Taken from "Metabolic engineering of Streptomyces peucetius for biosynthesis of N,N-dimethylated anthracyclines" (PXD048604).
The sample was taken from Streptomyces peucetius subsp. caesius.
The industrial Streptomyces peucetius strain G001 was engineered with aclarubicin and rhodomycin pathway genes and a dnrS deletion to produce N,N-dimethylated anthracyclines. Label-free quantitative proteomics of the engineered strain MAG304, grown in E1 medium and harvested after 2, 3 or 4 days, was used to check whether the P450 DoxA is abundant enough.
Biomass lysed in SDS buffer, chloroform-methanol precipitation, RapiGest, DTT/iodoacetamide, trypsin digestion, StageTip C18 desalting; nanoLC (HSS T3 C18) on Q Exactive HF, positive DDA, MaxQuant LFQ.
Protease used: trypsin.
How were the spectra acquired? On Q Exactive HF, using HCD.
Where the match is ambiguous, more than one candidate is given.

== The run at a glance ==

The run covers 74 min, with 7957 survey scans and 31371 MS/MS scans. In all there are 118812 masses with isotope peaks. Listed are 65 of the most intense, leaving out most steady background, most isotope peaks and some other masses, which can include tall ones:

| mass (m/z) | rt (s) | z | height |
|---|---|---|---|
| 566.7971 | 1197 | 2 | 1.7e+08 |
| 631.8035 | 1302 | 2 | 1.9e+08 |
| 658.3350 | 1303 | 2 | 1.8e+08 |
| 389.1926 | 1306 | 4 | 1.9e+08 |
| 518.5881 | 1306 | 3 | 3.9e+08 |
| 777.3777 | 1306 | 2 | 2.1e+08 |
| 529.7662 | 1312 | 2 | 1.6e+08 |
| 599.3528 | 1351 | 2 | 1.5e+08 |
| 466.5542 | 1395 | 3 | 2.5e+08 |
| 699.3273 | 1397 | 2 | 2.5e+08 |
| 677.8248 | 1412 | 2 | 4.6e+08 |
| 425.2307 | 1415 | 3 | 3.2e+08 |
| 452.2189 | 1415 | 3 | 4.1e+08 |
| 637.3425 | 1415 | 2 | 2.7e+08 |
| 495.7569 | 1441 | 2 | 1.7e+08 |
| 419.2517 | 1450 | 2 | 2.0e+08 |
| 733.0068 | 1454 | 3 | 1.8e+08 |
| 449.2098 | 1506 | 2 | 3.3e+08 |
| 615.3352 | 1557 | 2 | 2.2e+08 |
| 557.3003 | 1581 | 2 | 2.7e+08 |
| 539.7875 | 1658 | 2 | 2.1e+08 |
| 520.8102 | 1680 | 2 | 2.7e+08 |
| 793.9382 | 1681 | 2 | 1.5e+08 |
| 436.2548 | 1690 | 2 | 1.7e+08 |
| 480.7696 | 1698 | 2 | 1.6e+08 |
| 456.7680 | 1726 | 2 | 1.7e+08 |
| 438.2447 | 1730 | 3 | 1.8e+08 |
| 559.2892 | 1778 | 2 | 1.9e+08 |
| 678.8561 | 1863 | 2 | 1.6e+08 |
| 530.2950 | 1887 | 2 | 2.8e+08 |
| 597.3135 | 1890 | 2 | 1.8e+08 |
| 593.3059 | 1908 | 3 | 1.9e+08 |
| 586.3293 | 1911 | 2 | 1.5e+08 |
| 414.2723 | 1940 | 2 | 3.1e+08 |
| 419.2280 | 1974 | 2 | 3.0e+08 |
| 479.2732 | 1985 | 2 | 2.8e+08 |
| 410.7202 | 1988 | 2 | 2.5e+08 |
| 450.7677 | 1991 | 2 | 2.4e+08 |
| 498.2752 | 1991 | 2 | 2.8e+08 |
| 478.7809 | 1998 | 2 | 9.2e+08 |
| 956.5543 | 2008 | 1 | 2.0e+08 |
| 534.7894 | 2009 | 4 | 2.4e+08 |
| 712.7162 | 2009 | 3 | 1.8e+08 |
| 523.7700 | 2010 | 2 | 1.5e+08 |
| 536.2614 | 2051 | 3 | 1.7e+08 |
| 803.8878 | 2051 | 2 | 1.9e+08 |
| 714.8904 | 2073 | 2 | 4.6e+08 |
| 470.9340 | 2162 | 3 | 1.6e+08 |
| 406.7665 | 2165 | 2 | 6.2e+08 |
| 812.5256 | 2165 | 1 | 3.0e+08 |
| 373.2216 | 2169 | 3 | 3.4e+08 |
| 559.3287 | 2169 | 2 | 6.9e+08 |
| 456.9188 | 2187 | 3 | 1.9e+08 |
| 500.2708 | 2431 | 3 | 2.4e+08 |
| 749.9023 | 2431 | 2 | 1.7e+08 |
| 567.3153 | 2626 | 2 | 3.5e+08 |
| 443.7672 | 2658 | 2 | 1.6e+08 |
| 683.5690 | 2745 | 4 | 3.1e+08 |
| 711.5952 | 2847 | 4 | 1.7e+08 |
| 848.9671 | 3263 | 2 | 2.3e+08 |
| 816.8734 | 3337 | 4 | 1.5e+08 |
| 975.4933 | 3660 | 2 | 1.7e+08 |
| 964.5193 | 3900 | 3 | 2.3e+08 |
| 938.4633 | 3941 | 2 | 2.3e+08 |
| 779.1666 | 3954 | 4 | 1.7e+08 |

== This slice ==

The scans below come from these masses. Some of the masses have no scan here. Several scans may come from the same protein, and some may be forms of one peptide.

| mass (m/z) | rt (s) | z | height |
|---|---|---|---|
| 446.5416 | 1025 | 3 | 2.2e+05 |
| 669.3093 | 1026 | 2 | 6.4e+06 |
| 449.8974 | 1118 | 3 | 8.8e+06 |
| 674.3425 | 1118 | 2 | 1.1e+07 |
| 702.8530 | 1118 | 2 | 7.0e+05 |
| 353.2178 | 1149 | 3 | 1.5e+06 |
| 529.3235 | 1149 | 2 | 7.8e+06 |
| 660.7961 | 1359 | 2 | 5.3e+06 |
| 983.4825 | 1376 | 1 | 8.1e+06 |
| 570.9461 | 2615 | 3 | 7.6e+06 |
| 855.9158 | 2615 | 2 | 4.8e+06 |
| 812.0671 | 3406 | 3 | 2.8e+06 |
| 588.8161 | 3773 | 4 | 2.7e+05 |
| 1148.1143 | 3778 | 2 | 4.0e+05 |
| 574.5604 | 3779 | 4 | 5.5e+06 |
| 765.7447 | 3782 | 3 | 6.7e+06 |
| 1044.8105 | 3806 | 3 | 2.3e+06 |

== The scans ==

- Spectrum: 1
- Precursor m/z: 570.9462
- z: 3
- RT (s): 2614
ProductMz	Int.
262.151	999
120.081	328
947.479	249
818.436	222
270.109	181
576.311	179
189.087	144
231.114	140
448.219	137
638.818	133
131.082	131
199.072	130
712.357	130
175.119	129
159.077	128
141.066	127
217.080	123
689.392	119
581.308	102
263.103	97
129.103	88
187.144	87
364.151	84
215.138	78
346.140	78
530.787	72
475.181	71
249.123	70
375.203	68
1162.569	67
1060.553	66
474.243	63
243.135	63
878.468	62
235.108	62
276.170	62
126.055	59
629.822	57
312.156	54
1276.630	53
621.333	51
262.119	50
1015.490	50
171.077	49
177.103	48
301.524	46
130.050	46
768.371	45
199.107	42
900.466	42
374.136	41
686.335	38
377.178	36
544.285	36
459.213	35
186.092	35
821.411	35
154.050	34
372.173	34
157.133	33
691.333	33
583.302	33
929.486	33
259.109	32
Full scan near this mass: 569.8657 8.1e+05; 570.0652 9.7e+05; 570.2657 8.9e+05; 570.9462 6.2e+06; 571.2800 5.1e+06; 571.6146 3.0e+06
Labelled peaks: y2 at 262.151, imm. F at 120.081, y8 at 947.479, y7 at 818.436, b3-H2O at 270.109, y5 at 576.311, internal SE-CO at 189.087, y4 at 448.219, y11²⁺ at 638.818, a2 at 131.082, internal SE-H2O at 199.072, y12²⁺ at 712.357, y1 at 175.119, b2 at 159.077, b2-H2O at 141.066, internal SE at 217.080, y6 at 689.392, y10²⁺ at 581.308, internal FD at 263.103, internal TL-CO at 187.144, internal SEF at 364.151, internal TL at 215.138, internal SEF-H2O at 346.140, y9²⁺ at 530.787, y9 at 1060.553, y8²⁺ at 474.243, internal LE at 243.135, internal FD-CO at 235.108, y11-H2O²⁺ at 629.822, y11 at 1276.630, y13-NH3²⁺ at 768.371, y3 at 377.178
What it could be:
1. ASEFDTLEELKADSR (confident)

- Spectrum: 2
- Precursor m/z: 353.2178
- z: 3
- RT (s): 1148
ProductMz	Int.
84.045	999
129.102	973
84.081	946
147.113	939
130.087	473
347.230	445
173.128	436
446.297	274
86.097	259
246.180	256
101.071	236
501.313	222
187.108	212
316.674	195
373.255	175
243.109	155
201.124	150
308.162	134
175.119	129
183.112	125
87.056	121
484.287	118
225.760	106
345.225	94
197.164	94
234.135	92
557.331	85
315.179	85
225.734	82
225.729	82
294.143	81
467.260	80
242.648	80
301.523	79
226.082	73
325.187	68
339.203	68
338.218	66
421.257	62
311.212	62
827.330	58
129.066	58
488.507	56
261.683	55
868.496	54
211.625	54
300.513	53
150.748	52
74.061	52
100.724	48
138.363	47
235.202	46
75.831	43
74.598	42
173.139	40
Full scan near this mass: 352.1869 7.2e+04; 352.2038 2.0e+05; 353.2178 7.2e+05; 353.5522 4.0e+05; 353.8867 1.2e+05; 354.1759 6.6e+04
Labelled peaks: imm. Q-NH3 at 84.045, y1-H2O at 129.102, imm. K-NH3 at 84.081, y1 at 147.113, y1-NH3 at 130.087, y3 at 347.230, y4 at 446.297, imm. L/I at 86.097, y2 at 246.180, imm. Q at 101.071, imm. N at 87.056, b4 at 484.287, b4-NH3²⁺ at 234.135, y5-NH3 at 557.331, b4-NH3 at 467.260, b4²⁺ at 242.648, b3-NH3 at 339.203, b3-H2O at 338.218, y1²⁺ at 74.061
What it could be:
1. KINQQVTVK (confident)

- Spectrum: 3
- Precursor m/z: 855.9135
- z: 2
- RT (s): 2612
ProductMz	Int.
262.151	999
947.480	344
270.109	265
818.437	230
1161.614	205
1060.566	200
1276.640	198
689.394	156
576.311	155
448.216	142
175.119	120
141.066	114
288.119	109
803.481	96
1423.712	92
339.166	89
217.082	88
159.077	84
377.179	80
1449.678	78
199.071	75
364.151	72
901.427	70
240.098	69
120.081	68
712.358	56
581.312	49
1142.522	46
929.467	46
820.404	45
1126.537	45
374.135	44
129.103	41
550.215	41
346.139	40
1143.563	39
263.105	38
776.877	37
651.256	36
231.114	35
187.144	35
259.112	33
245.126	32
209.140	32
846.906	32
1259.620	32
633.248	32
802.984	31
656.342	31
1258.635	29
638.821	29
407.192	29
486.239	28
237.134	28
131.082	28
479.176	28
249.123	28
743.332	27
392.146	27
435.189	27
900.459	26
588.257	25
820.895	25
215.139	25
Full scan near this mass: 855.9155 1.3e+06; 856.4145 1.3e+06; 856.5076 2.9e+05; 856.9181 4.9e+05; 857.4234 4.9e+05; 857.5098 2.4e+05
Same neutral mass as scan 1, in a different charge state and at about the same time. Recurring here: scan 1's y6, y7, y8, y9, y10²⁺, y11, y11²⁺ and y12²⁺.
Labelled peaks: y2 at 262.151, y8 at 947.480, b3-H2O at 270.109, y7 at 818.437, y10 at 1161.614, y9 at 1060.566, y11 at 1276.640, y6 at 689.394, y5 at 576.311, y4 at 448.216, y1 at 175.119, b2-H2O at 141.066, b3 at 288.119, y12 at 1423.712, internal SE at 217.082, b2 at 159.077, y3 at 377.179, b13 at 1449.678, internal SE-H2O at 199.071, internal SEF at 364.151, imm. F at 120.081, y12²⁺ at 712.358, y10²⁺ at 581.312, y8-H2O at 929.467, internal EFD-H2O at 374.135, b5 at 550.215, internal SEF-H2O at 346.139, internal FD at 263.105, y13²⁺ at 776.877, internal TL-CO at 187.144, y2-NH3 at 245.126, p-H2O²⁺ at 846.906, y11-NH3 at 1259.620, b6-H2O at 633.248, y11-H2O at 1258.635, y11²⁺ at 638.821, a4 at 407.192, a2 at 131.082, internal SEFD at 479.176, internal EFD at 392.146, b4 at 435.189, internal TL at 215.139
What it could be:
1. ASEFDTLEELKADSR (confident)

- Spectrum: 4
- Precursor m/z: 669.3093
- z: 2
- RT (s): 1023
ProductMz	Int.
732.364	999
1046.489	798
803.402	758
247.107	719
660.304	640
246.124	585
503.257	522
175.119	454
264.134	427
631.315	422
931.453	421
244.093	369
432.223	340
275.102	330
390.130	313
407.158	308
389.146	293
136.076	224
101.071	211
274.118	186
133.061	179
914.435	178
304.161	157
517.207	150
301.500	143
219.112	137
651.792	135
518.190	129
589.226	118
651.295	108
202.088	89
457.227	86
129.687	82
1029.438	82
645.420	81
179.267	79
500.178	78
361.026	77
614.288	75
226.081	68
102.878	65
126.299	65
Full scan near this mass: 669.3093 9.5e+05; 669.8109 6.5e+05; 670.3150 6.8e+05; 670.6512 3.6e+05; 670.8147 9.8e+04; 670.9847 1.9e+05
Labelled peaks: y6 at 732.364, y9 at 1046.489, y7 at 803.402, p-H2O²⁺ at 660.304, y4 at 503.257, y1 at 175.119, a2 at 264.134, y5 at 631.315, y8 at 931.453, internal DQ at 244.093, y3 at 432.223, b2-NH3 at 275.102, b3-NH3 at 390.130, b3 at 407.158, b3-H2O at 389.146, imm. Y at 136.076, a1 at 101.071, b2-H2O at 274.118, y8-NH3 at 914.435, y2 at 304.161, b4-H2O at 517.207, b4-NH3 at 518.190, b5-NH3 at 589.226, y8-H2O²⁺ at 457.227, y5-NH3 at 614.288
What it could be:
1. QYDQATQAQER (confident)

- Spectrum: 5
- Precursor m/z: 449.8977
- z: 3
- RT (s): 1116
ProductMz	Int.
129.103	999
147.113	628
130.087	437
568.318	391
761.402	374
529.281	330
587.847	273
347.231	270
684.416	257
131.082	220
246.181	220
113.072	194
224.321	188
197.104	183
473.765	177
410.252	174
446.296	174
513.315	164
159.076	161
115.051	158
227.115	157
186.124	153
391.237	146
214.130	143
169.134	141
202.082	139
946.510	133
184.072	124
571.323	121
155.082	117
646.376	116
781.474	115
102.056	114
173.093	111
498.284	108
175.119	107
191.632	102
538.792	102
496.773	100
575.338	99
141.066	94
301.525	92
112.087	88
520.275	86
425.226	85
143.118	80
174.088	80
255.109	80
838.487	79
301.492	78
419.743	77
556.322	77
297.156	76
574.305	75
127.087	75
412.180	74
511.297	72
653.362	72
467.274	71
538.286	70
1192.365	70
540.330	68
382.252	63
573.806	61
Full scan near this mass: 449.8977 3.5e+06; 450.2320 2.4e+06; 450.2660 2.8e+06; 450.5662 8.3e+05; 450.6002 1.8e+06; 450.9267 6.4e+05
Labelled peaks: y1-H2O at 129.103, y1 at 147.113, y1-NH3 at 130.087, y7 at 761.402, y10-H2O²⁺ at 529.281, y3 at 347.231, y2 at 246.181, y9²⁺ at 473.765, y4 at 446.296, b2 at 115.051, b3 at 202.082, y9 at 946.510, b3-H2O at 184.072, y6 at 646.376, imm. E at 102.056, y5 at 575.338, a3 at 174.088, b4-H2O at 255.109, y11²⁺ 13C at 574.305, y10²⁺ at 538.286, y11²⁺ at 573.806
What it could be:
1. GGSAEGKDAEVTVK (confident)

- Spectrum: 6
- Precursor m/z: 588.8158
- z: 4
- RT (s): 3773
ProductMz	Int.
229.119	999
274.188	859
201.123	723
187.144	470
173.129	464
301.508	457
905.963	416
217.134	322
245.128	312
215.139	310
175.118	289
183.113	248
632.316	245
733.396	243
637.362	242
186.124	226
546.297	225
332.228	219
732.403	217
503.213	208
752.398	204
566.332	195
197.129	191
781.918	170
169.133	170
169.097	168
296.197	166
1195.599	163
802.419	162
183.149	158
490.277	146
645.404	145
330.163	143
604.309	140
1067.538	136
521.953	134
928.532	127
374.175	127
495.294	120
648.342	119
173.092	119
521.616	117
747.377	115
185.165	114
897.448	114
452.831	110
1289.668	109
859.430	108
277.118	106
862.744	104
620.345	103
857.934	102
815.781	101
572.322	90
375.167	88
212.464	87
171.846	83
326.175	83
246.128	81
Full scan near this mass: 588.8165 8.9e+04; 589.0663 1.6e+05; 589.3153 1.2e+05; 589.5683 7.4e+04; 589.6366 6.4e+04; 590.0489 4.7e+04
Labelled peaks: a2 at 187.144, y15²⁺ at 905.963, b2 at 215.139, y5 at 637.362, y2 at 332.228, internal PFEE at 503.213, y6 at 752.398, y4 at 566.332, b2-H2O at 197.129, b3-H2O at 296.197, internal TVE at 330.163, y15³⁺ at 604.309, y9 at 1067.538, y3 at 495.294, y15-NH3²⁺ at 897.448, y5-NH3 at 620.345
What it could be:
1. LTVEVPFEELKDSLDAAYK(cam)K (doubtful)

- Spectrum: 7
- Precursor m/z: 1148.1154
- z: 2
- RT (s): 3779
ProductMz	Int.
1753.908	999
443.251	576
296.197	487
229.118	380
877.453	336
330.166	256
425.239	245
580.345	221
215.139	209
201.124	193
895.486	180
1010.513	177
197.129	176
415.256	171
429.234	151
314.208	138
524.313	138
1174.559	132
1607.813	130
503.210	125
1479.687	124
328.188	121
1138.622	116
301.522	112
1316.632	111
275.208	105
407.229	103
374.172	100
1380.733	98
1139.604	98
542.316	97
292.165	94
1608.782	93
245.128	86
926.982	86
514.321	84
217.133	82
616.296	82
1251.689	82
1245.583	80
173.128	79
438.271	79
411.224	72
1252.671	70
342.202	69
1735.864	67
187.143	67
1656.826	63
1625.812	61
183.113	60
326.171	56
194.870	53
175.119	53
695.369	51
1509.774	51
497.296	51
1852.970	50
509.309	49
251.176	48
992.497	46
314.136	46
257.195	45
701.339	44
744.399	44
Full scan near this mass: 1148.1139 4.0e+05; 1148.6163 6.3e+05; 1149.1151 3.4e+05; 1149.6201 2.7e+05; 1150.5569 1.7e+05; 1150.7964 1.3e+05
Labelled peaks: y15 at 1753.908, b4 at 443.251, b3-H2O at 296.197, internal VE at 229.118, y15²⁺ at 877.453, internal TVE at 330.166, b4-H2O at 425.239, y5 at 580.345, b2 at 215.139, internal TV at 201.124, y8 at 895.486, y9 at 1010.513, b2-H2O at 197.129, a4 at 415.256, internal TVEV at 429.234, b3 at 314.208, b5-H2O at 524.313, internal PFEE at 503.210, internal VEV at 328.188, y10 at 1138.622, y2 at 275.208, internal PFE at 374.172, y12 at 1380.733, p-NH3²⁺ at 1139.604, b5 at 542.316, internal YK at 292.165, internal PF at 245.128, y16²⁺ at 926.982, a5 at 514.321, internal PF-CO at 217.133, internal PFEEL at 616.296, y11 at 1251.689, internal TV-CO at 173.128, y3 at 438.271, y15-H2O at 1735.864, a2 at 187.143, y14 at 1656.826, internal TV-H2O at 183.113, internal EVP at 326.171, y6 at 695.369, y13 at 1509.774, y16 at 1852.970, y4 at 509.309, y9-H2O at 992.497, y2-H2O at 257.195
What it could be:
1. LTVEVPFEELKDSLDAAYKK (confident)

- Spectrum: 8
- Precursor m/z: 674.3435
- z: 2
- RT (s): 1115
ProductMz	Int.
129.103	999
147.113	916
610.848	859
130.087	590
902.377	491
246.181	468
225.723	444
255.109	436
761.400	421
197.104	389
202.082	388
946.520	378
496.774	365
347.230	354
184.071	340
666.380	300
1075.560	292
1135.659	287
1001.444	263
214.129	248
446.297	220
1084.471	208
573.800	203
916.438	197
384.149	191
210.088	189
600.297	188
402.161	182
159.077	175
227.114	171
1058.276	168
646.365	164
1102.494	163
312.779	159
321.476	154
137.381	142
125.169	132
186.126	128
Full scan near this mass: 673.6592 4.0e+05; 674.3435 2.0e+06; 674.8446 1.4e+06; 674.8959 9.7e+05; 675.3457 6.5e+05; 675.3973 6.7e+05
Same neutral mass as scan 5, in a different charge state and at about the same time. The peaks in common include that scan's y1, y2, y3, y4, y6, y7, y9 and y11²⁺.
Labelled peaks: y1-H2O at 129.103, y1 at 147.113, y1-NH3 at 130.087, b10 at 902.377, y2 at 246.181, b4-H2O at 255.109, y7 at 761.400, b3 at 202.082, y9 at 946.520, y3 at 347.230, b3-H2O at 184.071, y10 at 1075.560, b11 at 1001.444, y4 at 446.297, b12-H2O at 1084.471, y11²⁺ at 573.800, b5-H2O at 384.149, b5 at 402.161, internal SA at 159.077, y6 at 646.365, b12 at 1102.494
What it could be:
1. GGSAEGKDAEVTVK (confident)

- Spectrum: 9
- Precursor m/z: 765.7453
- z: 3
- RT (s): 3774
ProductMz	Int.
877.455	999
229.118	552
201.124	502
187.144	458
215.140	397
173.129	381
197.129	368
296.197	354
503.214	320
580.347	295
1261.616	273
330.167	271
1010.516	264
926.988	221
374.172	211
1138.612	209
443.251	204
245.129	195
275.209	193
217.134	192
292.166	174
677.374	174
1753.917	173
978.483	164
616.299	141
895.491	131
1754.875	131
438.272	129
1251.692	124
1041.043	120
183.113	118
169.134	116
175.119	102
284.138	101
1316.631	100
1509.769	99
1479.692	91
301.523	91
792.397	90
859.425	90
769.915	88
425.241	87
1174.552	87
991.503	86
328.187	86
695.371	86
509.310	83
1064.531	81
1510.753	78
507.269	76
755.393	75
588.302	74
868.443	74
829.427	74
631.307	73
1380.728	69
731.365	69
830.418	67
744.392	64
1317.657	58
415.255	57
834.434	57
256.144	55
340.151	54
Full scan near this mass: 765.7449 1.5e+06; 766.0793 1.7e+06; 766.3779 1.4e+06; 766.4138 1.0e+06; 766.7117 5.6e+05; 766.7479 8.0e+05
Same neutral mass as scan 7, in a different charge state and at about the same time. Recurring here: scan 7's y9, y10, y11, y12, y13, y15, y15²⁺ and y16²⁺.
Labelled peaks: y15²⁺ at 877.455, internal VE at 229.118, internal TV at 201.124, a2 at 187.144, b2 at 215.140, internal TV-CO at 173.129, b2-H2O at 197.129, b3-H2O at 296.197, internal PFEE at 503.214, y5 at 580.347, internal TVE at 330.167, y9 at 1010.516, y16²⁺ at 926.988, internal PFE at 374.172, y10 at 1138.612, b4 at 443.251, internal PF at 245.129, y2 at 275.209, internal PF-CO at 217.134, internal YK at 292.166, y15 at 1753.917, internal PFEEL at 616.299, y8 at 895.491, y3 at 438.272, y11 at 1251.692, y18²⁺ at 1041.043, internal TV-H2O at 183.113, y13 at 1509.769, b4-H2O at 425.241, y17²⁺ at 991.503, internal VEV at 328.187, y6 at 695.371, y4 at 509.310, y13²⁺ at 755.393, y15-H2O²⁺ at 868.443, y12 at 1380.728, b13²⁺ at 744.392, a4 at 415.255
What it could be:
1. LTVEVPFEELKDSLDAAYKK (confident)
Likely interfering peptide: AAQPWWDGLGFAGR (2+), giving y1 at 175.119, y5 at 507.269, y7 at 677.374, y8 at 792.397, y9 at 978.483, y11 at 1261.616

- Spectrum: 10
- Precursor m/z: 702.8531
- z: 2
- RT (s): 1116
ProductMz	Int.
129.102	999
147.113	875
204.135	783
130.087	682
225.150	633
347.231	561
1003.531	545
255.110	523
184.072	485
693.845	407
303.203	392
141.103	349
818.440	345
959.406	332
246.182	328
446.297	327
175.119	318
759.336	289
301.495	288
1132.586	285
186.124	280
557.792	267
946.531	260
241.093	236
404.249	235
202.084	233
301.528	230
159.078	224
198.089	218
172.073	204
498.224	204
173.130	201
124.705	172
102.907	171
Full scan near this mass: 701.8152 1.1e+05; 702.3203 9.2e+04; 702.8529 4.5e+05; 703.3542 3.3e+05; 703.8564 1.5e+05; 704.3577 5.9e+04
Labelled peaks: y1-H2O at 129.102, y1 at 147.113, y1-NH3 at 130.087, y3 at 347.231, y9 at 1003.531, b4-H2O at 255.110, b3-H2O at 184.072, p-H2O²⁺ at 693.845, y7 at 818.440, b10 at 959.406, y2 at 246.182, y4 at 446.297, b8 at 759.336, y10 at 1132.586, internal GK at 186.124, y10-H2O²⁺ at 557.792, y8 at 946.531, b3 at 202.084, internal SA at 159.078
What it could be:
1. GGSAEGKD(cam)AEVTVK (tentative)
2. GGSAEGK(cam)DAEVTVK (doubtful)
3. GGSAEGKDAE(cam)VTVK (doubtful)
The peaks do not settle the modification site.

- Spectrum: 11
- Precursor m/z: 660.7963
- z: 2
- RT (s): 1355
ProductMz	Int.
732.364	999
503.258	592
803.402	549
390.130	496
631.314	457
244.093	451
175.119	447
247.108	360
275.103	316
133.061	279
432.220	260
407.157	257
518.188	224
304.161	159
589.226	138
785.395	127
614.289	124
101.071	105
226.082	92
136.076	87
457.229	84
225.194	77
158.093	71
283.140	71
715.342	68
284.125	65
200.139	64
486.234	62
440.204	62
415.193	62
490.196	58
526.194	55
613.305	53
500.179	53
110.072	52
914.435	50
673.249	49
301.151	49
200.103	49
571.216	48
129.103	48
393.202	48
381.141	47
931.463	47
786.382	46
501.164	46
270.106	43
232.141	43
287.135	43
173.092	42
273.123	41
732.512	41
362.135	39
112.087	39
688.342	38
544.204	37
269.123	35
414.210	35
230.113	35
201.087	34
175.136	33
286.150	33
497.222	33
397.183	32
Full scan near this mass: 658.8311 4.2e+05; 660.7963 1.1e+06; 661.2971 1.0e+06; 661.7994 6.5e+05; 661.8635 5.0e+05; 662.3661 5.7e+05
Against scan 4, the neutral mass is about 17.03 Da lighter. Shared peaks include that scan's y1, y2, y3, y4, y5, y6, y7 and y8. Shifted by that mass: that scan's b3 to 390.130.
Labelled peaks: y6 at 732.364, y4 at 503.258, y7 at 803.402, b3 at 390.130, y5 at 631.314, internal DQ at 244.093, y1 at 175.119, a2 at 247.108, b2 at 275.103, y3 at 432.220, internal YDQ at 407.157, b4 at 518.188, y2 at 304.161, b5 at 589.226, y7-H2O at 785.395, y5-NH3 at 614.289, imm. Q at 101.071, imm. Y at 136.076, y8-H2O²⁺ at 457.229, y1-NH3 at 158.093, internal QAT-H2O at 283.140, y6-NH3 at 715.342, y4-NH3 at 486.234, y3-NH3 at 415.193, a4 at 490.196, y5-H2O at 613.305, b4-H2O at 500.179, y8-NH3 at 914.435, b6-NH3 at 673.249, internal QAT at 301.151, internal QA at 200.103, b5-H2O at 571.216, y7-H2O²⁺ at 393.202, y8 at 931.463, b4-NH3 at 501.164, y2-NH3 at 287.135, internal AT at 173.092, a3 at 362.135, imm. R-NH3 at 112.087, y3-H2O at 414.210, internal TQ at 230.113, y2-H2O at 286.150
What it could be:
1. (pyro)-QYDQATQAQER (confident)

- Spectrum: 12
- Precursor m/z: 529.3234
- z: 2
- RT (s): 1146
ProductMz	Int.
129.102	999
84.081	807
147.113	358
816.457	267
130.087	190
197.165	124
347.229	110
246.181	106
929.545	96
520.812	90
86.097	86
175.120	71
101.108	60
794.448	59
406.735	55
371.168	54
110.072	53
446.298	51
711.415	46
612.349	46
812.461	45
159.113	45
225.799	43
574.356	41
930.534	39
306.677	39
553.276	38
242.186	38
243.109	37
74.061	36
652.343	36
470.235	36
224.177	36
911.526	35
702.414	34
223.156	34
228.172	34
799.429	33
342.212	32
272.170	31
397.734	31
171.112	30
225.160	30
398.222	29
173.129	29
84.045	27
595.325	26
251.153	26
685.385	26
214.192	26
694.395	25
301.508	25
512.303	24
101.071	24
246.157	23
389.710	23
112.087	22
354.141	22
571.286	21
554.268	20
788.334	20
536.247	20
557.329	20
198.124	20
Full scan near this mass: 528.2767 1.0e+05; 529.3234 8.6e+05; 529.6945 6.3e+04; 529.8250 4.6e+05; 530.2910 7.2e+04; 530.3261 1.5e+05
Same neutral mass as scan 2, in a different charge state and at about the same time. Recurring here: that scan's y1, y2, y3 and y4.
Labelled peaks: y1-H2O at 129.102, imm. K-NH3 at 84.081, y1 at 147.113, y7 at 816.457, y1-NH3 at 130.087, y3 at 347.229, y2 at 246.181, y8 at 929.545, p-NH3²⁺ at 520.812, imm. L/I at 86.097, a1 at 101.108, b7-H2O at 794.448, b7²⁺ at 406.735, internal NQQ at 371.168, y4 at 446.298, b6 at 711.415, b5 at 612.349, b7 at 812.461, y5 at 574.356, b5²⁺ at 306.677, b2 at 242.186, internal NQ at 243.109, imm. T at 74.061, internal NQQV at 470.235, b2-H2O at 224.177, b8 at 911.526, y6 at 702.414, y2-H2O at 228.172, y7-NH3 at 799.429, b7-H2O²⁺ at 397.734, b2-NH3 at 225.160, b7-NH3²⁺ at 398.222, imm. Q-NH3 at 84.045, b5-NH3 at 595.325, y6-NH3 at 685.385, a2 at 214.192, b6-NH3 at 694.395, imm. Q at 101.071, y5-NH3 at 557.329
What it could be:
1. KINQQVTVK (confident)

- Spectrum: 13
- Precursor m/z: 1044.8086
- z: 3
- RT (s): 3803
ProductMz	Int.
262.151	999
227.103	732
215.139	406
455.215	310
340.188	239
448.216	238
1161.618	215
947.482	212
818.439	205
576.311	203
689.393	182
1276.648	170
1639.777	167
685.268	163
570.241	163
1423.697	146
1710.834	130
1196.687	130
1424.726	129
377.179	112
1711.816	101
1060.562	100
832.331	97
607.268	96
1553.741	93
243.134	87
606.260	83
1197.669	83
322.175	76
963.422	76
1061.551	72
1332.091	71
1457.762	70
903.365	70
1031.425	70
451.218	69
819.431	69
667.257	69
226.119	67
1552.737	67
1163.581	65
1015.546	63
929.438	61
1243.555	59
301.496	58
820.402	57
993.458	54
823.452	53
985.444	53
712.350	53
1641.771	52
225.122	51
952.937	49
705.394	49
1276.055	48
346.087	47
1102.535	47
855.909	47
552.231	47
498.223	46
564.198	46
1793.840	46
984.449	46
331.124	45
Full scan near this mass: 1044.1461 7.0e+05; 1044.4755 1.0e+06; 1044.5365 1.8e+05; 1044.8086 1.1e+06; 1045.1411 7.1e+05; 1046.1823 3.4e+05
Labelled peaks: y2 at 262.151, internal PE at 227.103, a2 at 215.139, internal PELD at 455.215, b3 at 340.188, y4 at 448.216, y10 at 1161.618, y8 at 947.482, y7 at 818.439, y5 at 576.311, y6 at 689.393, y11 at 1276.648, y14 at 1639.777, internal PELDDD at 685.268, internal PELDD at 570.241, y12 at 1423.697, y15 at 1710.834, y3 at 377.179, y9 at 1060.562, y13 13C at 1553.741, b2 at 243.134, b3-H2O at 322.175, b4-H2O at 451.218, y13 at 1552.737, y16²⁺ at 929.438, y14²⁺ at 820.402, y17²⁺ at 993.458, y12²⁺ at 712.350, b2-H2O at 225.122, internal DDD at 346.087, y15²⁺ at 855.909, y17-H2O²⁺ at 984.449
What it could be:
1. ELPELDDDFAQM(ox)ASEFDTLEELKADSR isolated at M+2 (fairly confident)
2. ELPELDDDFAQ(deam)M(ox)ASEFDTLEELKADSR isolated at M+1 (doubtful)
The 1 Da shift has two readings: isotope or deamidation.

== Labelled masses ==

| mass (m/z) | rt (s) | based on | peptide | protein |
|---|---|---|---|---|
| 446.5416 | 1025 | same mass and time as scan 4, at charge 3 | QYDQATQAQER | tig |
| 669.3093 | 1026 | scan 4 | QYDQATQAQER | tig |
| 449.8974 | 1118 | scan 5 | GGSAEGKDAEVTVK | tig |
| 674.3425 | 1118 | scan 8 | GGSAEGKDAEVTVK | tig |
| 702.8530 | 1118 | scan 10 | GGSAEGKD(cam)AEVTVK (only a guess) | tig, if the peptide is right |
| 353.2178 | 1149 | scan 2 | KINQQVTVK | tig |
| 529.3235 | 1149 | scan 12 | KINQQVTVK | tig |
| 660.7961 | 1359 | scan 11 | (pyro)-QYDQATQAQER | tig |
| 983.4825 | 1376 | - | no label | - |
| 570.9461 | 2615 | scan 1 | ASEFDTLEELKADSR | tig |
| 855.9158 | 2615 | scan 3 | ASEFDTLEELKADSR | tig |
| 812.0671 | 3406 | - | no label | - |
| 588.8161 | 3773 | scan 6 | LTVEVPFEELKDSLDAAYK(cam)K (only a guess) | tig, if the peptide is right |
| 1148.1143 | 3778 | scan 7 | LTVEVPFEELKDSLDAAYKK | tig |
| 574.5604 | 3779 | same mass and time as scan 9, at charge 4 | LTVEVPFEELKDSLDAAYKK | tig |
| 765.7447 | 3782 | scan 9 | LTVEVPFEELKDSLDAAYKK | tig |
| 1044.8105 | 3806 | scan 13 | ELPELDDDFAQM(ox)ASEFDTLEELKADSR isolated at M+2 | tig |

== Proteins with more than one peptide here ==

- Scans 1, 2, 3, 4, 5, 7, 8, 9, 11, 12 and 13: 6 peptides of Trigger factor (tig, A0ABY6I559). These scans cover residues 15-42, 220-233, 241-267 and 275-285 of its 462 residues. Scans 6 and 10 may belong here too.